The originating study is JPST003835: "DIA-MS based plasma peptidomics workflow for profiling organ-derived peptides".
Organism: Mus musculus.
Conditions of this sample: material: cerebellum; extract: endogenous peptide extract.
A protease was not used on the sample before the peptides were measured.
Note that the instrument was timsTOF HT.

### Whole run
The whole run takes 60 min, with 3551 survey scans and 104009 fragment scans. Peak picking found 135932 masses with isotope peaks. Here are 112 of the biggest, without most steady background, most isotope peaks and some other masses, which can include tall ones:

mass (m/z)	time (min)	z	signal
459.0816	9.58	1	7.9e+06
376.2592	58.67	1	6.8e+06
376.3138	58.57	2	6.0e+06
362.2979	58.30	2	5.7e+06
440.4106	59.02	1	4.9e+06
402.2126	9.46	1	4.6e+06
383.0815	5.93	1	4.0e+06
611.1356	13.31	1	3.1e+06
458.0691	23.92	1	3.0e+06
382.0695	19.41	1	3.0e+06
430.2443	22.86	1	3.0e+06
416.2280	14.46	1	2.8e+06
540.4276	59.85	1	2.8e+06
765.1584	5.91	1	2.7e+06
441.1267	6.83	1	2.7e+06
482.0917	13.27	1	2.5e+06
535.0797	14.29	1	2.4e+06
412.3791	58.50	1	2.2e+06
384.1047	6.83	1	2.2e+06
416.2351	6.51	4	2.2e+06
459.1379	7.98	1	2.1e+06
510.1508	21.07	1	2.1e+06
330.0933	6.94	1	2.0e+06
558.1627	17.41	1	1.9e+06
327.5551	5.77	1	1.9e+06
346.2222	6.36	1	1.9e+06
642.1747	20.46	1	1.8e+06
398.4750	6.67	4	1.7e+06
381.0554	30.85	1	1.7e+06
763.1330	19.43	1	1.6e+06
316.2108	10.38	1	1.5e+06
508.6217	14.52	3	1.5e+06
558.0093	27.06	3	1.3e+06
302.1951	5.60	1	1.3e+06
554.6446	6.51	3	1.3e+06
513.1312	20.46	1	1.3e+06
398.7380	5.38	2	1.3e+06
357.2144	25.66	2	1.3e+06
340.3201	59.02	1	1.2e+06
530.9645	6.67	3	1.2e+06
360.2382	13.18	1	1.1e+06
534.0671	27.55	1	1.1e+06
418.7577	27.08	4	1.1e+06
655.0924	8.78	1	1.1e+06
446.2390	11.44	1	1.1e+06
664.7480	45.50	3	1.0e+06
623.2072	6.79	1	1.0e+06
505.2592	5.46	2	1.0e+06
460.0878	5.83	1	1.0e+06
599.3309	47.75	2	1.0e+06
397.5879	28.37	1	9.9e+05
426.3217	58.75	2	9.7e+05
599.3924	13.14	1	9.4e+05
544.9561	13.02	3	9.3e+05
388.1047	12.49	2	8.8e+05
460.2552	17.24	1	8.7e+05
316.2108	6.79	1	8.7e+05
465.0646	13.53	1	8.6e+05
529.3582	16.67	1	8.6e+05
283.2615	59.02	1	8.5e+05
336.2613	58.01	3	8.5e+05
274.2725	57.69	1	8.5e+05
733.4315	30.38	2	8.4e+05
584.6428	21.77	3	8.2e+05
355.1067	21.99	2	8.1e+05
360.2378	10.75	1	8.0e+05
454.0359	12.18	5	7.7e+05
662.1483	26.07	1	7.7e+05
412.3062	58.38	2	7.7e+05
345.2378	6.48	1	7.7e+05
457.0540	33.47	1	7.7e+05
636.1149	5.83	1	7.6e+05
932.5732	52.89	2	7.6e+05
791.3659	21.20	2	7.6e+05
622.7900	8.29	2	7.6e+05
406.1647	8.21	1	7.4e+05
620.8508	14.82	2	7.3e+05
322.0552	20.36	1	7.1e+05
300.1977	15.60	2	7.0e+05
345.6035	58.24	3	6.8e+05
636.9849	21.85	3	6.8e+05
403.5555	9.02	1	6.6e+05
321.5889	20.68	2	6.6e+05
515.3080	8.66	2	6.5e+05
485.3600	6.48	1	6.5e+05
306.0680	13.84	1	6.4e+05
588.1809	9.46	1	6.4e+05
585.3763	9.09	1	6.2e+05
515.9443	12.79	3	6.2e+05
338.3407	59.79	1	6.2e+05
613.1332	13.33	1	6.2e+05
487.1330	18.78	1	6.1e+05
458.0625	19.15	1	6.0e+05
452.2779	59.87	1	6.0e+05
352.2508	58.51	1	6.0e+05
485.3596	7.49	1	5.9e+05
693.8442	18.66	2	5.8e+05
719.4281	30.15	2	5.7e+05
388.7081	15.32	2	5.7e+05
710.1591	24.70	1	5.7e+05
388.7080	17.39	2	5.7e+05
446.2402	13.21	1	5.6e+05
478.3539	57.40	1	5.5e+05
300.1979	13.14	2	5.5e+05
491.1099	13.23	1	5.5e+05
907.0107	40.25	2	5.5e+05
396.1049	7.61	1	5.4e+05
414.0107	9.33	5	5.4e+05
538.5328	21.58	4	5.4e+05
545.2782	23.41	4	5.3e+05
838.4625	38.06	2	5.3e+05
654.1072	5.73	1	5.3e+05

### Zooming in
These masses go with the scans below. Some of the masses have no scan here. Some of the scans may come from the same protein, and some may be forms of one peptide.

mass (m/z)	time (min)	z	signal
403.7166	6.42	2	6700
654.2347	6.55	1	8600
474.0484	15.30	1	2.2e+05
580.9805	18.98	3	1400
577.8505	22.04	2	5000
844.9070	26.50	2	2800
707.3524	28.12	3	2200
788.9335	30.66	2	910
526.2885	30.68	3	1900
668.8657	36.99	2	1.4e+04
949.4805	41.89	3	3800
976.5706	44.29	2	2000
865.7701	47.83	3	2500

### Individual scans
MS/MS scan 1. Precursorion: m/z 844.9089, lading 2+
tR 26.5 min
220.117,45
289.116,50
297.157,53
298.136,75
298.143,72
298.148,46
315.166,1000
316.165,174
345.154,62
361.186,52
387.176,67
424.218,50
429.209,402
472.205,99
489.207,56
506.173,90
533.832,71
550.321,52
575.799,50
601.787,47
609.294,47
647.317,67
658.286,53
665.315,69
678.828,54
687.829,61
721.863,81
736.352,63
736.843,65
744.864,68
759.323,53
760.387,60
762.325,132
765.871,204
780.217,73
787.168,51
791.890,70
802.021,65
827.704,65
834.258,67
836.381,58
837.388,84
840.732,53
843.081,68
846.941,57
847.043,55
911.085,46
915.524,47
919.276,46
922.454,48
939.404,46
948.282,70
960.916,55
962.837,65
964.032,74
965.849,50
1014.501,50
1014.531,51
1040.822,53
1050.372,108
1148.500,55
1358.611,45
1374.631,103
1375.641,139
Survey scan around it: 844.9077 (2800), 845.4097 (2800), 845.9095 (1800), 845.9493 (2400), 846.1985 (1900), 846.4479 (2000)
Fragment assignments:
y3-H2O 297.157
y3-NH3 298.143
y3 315.166
b3 345.154
y4 429.209
b5 489.207
b12-H2O++ 678.828
b12++ 687.829
b13++ 736.352
b7 762.325
y13++ 765.871
precursor-NH3++ 836.381
y9 1014.531
b12 1374.631
b12 isotope 1375.641
Assignment: SAWGSWSKEQLNPQA (99%)
Protein: Pro-FMRFamide-related neuropeptide FF (Npff, Q9WVA8)

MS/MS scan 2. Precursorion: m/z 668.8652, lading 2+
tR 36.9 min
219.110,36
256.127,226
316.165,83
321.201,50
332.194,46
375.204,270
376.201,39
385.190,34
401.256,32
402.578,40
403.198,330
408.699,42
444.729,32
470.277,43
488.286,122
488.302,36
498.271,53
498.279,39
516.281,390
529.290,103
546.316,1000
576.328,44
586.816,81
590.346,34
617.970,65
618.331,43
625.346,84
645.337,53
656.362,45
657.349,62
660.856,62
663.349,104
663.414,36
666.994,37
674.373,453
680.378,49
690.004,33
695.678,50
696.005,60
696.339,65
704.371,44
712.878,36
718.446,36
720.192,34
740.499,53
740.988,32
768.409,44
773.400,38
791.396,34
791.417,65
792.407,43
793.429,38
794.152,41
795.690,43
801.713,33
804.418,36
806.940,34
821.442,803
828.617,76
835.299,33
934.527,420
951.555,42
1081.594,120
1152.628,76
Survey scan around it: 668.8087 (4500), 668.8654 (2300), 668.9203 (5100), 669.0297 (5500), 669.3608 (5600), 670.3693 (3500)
Fragment assignments:
b3 256.127
internal PAF 316.165
y2 321.201
internal AFL 332.194
a4 375.204
b4-H2O 385.190
b4 403.198
a5 488.286
b5-H2O 498.271
b5 516.281
y4-NH3 529.290
y4 546.316
b10++ 586.816
y10++ 625.346
b6-H2O 645.337
y5-NH3 657.349
b6 663.349
y5 674.373
internal PAFLFQ 704.371
b7-H2O 773.400
b7 791.417
y6-NH3 804.418
y6 821.442
y7 934.527
y8 1081.594
y9 1152.628
Assignment: SPAFLFQPQRF-[Amidated] (99%)
Protein: Pro-FMRFamide-related neuropeptide FF (Npff, Q9WVA8)

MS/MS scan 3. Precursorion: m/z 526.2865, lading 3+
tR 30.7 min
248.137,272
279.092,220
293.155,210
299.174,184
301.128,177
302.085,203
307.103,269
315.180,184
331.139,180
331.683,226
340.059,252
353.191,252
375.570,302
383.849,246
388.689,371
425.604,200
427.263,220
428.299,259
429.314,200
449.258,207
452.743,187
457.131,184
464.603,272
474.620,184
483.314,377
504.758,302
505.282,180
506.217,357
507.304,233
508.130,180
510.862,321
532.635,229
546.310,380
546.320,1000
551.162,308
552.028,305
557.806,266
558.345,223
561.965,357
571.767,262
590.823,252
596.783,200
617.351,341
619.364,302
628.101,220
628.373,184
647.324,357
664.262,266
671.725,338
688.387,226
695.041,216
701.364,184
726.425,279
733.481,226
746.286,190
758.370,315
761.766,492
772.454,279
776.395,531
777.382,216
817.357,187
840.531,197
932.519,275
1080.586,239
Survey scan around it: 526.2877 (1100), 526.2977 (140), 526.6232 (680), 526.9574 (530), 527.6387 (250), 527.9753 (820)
Fragment assignments:
b6++ 388.689
y3 449.258
y4 546.320
y5 617.351
y6 688.387
b6-H2O 758.370
b6 776.395
Assignment: ARQFWSLAAPQRF-[Amidated] (90%)
Protein: Pro-FMRFamide-related neuropeptide FF (Npff, Q9WVA8)

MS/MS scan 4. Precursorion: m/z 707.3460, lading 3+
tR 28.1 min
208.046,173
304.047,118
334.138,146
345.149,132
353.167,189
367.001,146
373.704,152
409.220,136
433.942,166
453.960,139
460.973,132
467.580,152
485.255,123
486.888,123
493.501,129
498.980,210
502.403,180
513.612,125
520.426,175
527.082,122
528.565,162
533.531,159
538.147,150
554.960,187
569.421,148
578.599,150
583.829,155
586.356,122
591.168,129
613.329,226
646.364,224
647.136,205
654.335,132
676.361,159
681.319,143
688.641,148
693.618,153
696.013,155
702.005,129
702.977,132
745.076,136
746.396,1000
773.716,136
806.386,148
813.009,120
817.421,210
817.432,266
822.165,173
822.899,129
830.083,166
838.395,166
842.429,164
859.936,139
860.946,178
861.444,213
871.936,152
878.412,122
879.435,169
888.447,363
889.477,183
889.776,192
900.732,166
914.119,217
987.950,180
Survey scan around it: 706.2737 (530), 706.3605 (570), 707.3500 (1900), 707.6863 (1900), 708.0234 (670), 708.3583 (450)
Fragment assignments:
y6++ 373.704
y6 746.396
y14++ 859.936
y15-H2O++ 879.435
y15++ 888.447
Assignment: SAWGSWSKEQLNPQARQF (60%)
Protein: Pro-FMRFamide-related neuropeptide FF (Npff, Q9WVA8), if the peptide is right

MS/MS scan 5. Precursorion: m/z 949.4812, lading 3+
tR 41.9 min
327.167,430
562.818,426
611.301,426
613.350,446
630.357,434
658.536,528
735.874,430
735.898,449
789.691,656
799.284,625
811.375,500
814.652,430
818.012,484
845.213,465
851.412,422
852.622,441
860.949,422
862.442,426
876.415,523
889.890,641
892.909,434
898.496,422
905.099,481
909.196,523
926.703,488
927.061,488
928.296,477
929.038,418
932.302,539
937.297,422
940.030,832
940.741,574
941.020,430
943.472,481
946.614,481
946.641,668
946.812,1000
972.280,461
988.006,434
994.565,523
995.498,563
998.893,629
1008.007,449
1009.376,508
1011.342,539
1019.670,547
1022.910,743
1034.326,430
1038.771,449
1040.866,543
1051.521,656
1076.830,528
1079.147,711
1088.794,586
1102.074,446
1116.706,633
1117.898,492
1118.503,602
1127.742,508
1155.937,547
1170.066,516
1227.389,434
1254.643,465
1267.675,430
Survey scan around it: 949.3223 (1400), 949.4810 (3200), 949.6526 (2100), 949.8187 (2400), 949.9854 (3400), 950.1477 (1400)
Fragment assignments: nothing assigned
Assignment: unidentified

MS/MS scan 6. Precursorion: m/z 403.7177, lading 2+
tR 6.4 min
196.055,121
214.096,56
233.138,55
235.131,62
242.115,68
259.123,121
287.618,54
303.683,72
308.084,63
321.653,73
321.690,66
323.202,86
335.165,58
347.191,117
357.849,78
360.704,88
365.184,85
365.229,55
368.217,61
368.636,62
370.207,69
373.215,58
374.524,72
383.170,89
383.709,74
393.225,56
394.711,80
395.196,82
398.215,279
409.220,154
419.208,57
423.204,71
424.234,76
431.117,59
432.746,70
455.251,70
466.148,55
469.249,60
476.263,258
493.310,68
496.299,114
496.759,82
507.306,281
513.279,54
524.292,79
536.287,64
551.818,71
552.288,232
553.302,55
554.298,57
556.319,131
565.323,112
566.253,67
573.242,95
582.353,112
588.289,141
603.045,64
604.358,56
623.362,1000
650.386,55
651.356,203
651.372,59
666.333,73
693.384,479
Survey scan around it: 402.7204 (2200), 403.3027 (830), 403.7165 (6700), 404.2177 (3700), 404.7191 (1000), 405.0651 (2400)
Fragment assignments:
b3 242.115
y7++ 347.191
precursor-H2O++ 394.711
precursor-NH3++ 395.196
b4 398.215
y4 409.220
a6 524.292
b6 552.288
y5 565.323
a7 623.362
b7 651.356
y7 693.384
Assignment: [Acetyl]-AGARPGVH (99%)
Protein: 1-phosphatidylinositol 4,5-bisphosphate phosphodiesterase beta-3 (Plcb3, P51432)

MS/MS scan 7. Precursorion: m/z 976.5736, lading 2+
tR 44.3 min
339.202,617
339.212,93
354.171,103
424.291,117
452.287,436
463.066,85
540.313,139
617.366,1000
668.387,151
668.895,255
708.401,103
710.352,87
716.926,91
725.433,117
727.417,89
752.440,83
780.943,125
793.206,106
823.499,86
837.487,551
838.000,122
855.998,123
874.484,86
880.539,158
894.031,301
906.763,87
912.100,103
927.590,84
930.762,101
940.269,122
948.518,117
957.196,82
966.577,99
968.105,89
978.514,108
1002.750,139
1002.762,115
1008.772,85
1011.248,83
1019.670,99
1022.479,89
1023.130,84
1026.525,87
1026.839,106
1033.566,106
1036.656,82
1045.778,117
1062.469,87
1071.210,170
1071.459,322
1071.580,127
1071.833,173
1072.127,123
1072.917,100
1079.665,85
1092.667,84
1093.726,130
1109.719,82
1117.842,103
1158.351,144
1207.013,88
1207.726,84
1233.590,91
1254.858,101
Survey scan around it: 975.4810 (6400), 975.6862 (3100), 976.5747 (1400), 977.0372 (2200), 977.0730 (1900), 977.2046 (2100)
Fragment assignments:
internal PQL 339.202
internal PQLI 452.287
b6 540.313
y5 617.366
b14++ 668.387
b15-NH3++ 708.401
b15++ 716.926
b16++ 780.943
b17++ 837.487
y16++ 855.998
b18++ 894.031
b10 966.577
b11 1079.665
b13 1207.726
Assignment: VAALGQKQGILGAQPQLIF (99%)
Protein: Cell cycle and apoptosis regulator protein 2 (Ccar2, Q8VDP4)

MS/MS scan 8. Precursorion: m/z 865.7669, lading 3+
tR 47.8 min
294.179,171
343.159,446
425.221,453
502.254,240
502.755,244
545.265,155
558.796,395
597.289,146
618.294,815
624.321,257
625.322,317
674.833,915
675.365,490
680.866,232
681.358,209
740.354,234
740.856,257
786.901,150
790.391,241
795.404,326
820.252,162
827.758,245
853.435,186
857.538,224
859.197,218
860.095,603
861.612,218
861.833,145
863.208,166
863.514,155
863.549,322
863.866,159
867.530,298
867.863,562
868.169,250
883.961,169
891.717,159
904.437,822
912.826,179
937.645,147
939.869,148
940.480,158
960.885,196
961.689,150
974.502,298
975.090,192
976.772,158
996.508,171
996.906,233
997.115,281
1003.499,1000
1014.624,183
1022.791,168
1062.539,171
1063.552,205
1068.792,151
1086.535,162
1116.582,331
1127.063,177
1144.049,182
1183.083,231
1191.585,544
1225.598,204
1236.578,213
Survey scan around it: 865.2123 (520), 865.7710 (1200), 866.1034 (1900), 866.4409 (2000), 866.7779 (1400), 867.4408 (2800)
Fragment assignments:
y2 294.179
b3 343.159
y3 425.221
y8++ 502.254
y8++ isotope 502.755
b9-NH3++ 545.265
y9++ 558.796
b10++ 618.294
y10++ 624.321
b11++ 674.833
y5 675.365
y11++ 680.866
b12++ 740.354
b12++ isotope 740.856
y6 790.391
precursor-NH3+++ 860.095
y7 904.437
y8 1003.499
y17++ 1062.539
y9 1116.582
y18++ 1127.063
y19-NH3++ 1183.083
y19++ 1191.585
Assignment: NVEEETKYIELMIVNDHLMFK (99%)
Protein: Disintegrin and metalloproteinase domain-containing protein 22 (Adam22, Q9R1V6)

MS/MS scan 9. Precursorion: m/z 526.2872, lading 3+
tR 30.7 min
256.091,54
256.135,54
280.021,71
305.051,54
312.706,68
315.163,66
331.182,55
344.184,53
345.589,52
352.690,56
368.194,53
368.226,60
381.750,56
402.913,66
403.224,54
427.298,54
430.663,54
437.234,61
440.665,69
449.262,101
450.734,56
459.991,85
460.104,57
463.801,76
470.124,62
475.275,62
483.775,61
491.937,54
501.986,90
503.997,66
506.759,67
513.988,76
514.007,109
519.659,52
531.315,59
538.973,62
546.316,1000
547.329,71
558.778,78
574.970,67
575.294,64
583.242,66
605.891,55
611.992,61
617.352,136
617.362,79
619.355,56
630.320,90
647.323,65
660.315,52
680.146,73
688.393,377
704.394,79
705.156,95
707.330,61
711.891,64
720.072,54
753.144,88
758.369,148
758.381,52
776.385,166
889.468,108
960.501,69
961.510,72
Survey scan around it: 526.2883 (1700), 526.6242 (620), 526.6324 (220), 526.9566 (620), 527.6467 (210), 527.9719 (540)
Same precursor as scan 3 and at about the same time. The peaks in common include scan 3's b6, y3, y4, y5 and y6.
Fragment assignments:
internal AAPQ 368.194
y3 449.262
y4 546.316
y5 617.352
y6 688.393
b6-H2O 758.369
b6 776.385
b7 889.468
b8 960.501
b8 isotope 961.510
Assignment: ARQFWSLAAPQRF-[Amidated] (90%)
Protein: Pro-FMRFamide-related neuropeptide FF (Npff, Q9WVA8)

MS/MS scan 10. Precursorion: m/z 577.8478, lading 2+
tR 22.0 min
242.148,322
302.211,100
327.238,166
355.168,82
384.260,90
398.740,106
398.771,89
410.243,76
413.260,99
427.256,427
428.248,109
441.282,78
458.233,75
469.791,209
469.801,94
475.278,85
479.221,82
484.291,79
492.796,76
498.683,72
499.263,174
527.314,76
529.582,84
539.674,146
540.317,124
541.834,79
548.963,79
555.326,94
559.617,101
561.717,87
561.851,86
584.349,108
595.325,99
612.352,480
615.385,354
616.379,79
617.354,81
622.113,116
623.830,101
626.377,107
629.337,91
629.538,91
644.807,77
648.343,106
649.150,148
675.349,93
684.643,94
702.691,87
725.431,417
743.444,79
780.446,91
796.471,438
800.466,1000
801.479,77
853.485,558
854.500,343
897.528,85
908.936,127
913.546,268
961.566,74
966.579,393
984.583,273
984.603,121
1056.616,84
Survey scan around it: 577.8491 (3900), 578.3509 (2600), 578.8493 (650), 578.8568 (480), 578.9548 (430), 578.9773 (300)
Fragment assignments:
b3 242.148
y3 302.211
b8++ 398.740
b9++ 427.256
b10-NH3++ 475.278
y10-NH3++ 484.291
y10++ 492.796
b6 540.317
y6 615.385
y7 743.444
b8 796.471
y8 800.466
b9 853.485
y9 913.546
b10 966.579
y10 984.583
Assignment: VAALGQKQGILG (99%)
Protein: Cell cycle and apoptosis regulator protein 2 (Ccar2, Q8VDP4)

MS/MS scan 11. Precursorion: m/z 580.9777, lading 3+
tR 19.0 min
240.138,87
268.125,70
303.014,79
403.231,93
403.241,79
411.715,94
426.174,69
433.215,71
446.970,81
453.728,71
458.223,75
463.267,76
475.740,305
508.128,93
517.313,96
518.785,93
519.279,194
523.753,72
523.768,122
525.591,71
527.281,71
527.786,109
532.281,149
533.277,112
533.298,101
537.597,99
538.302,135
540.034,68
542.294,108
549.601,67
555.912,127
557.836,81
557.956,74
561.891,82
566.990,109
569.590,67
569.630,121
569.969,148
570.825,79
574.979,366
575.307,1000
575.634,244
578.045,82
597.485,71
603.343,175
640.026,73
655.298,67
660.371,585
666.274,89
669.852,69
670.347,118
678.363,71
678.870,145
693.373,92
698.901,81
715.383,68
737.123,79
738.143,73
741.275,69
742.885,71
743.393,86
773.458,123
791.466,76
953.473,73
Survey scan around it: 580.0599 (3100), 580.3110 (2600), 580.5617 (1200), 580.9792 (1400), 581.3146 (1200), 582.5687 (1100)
Fragment assignments:
b2-NH3 240.138
y3 403.231
b8-NH3++ 411.715
b9-H2O++ 475.740
b10-H2O++ 532.281
precursor-H2O+++ 574.979
precursor-NH3+++ 575.307
y5 603.343
y6 660.371
b13++ 669.852
y13++ 678.363
y14++ 742.885
y14++ isotope 743.393
y7 773.458
Assignment: QKEGPGKNELGSILDR (90%)
Protein: Ankyrin repeat domain 29 (Ankrd29, D3YVV3)

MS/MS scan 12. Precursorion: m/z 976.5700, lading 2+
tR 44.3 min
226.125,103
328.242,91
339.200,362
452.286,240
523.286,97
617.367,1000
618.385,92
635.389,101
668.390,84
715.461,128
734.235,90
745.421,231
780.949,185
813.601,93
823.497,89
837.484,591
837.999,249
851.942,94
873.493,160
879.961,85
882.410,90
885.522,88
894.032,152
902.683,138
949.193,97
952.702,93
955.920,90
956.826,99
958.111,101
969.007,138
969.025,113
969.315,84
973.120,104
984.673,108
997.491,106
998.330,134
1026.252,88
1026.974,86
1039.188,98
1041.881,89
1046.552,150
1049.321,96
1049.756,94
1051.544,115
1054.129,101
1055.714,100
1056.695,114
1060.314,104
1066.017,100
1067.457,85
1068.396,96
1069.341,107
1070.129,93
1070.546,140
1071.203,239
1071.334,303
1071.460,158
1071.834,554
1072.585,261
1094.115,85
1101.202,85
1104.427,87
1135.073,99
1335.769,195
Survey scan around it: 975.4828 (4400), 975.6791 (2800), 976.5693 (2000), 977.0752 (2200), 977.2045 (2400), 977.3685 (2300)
Same precursor as scan 7 and at about the same time. Shared peaks include scan 7's b14++, b16++, b17++, b18++ and y5.
Fragment assignments:
internal PQL 339.200
internal PQLI 452.286
b6-NH3 523.286
y5 617.367
b14++ 668.390
y6 745.421
b16++ 780.949
b17++ 837.484
y8 873.493
b18-NH3++ 885.522
b18++ 894.032
b14 1335.769
Assignment: VAALGQKQGILGAQPQLIF (90%)
Protein: Cell cycle and apoptosis regulator protein 2 (Ccar2, Q8VDP4)

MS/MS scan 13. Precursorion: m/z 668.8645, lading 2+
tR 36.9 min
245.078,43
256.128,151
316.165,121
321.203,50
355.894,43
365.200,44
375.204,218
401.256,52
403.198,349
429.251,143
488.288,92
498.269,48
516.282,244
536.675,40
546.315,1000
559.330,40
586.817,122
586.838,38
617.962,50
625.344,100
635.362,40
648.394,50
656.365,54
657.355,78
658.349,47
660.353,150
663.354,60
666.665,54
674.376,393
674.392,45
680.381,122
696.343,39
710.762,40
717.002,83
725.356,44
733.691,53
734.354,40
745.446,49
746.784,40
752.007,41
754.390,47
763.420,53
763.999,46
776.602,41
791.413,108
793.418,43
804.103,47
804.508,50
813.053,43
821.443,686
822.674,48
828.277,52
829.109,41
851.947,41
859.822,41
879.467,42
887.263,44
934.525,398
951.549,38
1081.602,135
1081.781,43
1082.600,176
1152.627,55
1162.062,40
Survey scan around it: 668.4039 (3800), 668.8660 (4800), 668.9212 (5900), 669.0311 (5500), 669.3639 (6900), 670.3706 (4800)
The same precursor as scan 2 and at about the same time. Recurring here: that scan's y2, y4, y5, y6, y7, y8, y9 and y10++.
Fragment assignments:
b3 256.128
internal PAF 316.165
y2 321.203
a4 375.204
b4 403.198
internal PAFL 429.251
a5 488.288
b5-H2O 498.269
b5 516.282
y4 546.315
b10++ 586.817
y10++ 625.344
y5-NH3 657.355
precursor-NH3++ 660.353
b6 663.354
y5 674.376
b7 791.413
y6 821.443
y7 934.525
y8 1081.602
y8 isotope 1082.600
y9 1152.627
Assignment: SPAFLFQPQRF-[Amidated] (99%)
Protein: Pro-FMRFamide-related neuropeptide FF (Npff, Q9WVA8)

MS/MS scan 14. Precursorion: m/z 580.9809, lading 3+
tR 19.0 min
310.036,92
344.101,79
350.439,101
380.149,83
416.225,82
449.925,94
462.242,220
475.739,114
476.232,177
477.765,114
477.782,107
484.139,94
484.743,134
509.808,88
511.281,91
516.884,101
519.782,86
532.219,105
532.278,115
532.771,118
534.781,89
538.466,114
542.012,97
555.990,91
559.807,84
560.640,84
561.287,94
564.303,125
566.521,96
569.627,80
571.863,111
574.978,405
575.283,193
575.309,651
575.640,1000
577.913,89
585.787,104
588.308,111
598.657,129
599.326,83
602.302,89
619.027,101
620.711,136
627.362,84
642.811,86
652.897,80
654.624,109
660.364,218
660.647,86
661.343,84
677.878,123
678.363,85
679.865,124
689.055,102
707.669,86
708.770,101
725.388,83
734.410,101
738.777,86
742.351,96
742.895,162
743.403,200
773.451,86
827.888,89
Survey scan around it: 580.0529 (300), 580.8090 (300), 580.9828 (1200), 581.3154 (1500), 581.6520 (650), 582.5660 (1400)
Same precursor as scan 11 and at about the same time. Recurring here: scan 11's y6, y7, y13++ and y14++.
Fragment assignments:
b9-H2O++ 475.739
b9-NH3++ 476.232
b9++ 484.743
b10-H2O++ 532.278
b10-NH3++ 532.771
b11-NH3++ 561.287
y10-NH3++ 564.303
precursor-H2O+++ 574.978
precursor-NH3+++ 575.309
precursor-NH3+++ isotope 575.640
y6 660.364
b13-NH3++ 661.343
y13++ 678.363
b7 725.388
y14++ 742.895
y14++ isotope 743.403
y7 773.451
Assignment: QKEGPGKNELGSILDR (90%)
Protein: Ankyrin repeat domain 29 (Ankrd29, D3YVV3)

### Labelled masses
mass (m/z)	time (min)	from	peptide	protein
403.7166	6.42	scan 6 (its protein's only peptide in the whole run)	[Acetyl]-AGARPGVH	Plcb3 (rests on one peptide)
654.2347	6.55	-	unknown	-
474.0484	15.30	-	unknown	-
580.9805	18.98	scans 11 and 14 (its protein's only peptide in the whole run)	QKEGPGKNELGSILDR	Ankrd29 (rests on one peptide)
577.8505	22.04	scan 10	VAALGQKQGILG	Ccar2
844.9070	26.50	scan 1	SAWGSWSKEQLNPQA	Npff
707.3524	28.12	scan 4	SAWGSWSKEQLNPQARQF (uncertain)	Npff, if the peptide is right
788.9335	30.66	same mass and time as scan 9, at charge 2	ARQFWSLAAPQRF-[Amidated]	Npff
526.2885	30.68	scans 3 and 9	ARQFWSLAAPQRF-[Amidated]	Npff
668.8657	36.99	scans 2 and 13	SPAFLFQPQRF-[Amidated]	Npff
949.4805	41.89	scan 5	unknown	-
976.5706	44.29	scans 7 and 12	VAALGQKQGILGAQPQLIF	Ccar2
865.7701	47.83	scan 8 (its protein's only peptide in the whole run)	NVEEETKYIELMIVNDHLMFK	Adam22 (rests on one peptide)

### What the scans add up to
- Scans 1, 2, 3, 9 and 13: 3 peptides of Pro-FMRFamide-related neuropeptide FF (Npff, Q9WVA8). These scans cover residues 72-82 and 85-111 of its 114 residues. Scan 4 may belong here too.
- Scans 7, 10 and 12: 2 peptides of Cell cycle and apoptosis regulator protein 2 (Ccar2, Q8VDP4). These scans cover residues 132-150 of its 922 residues.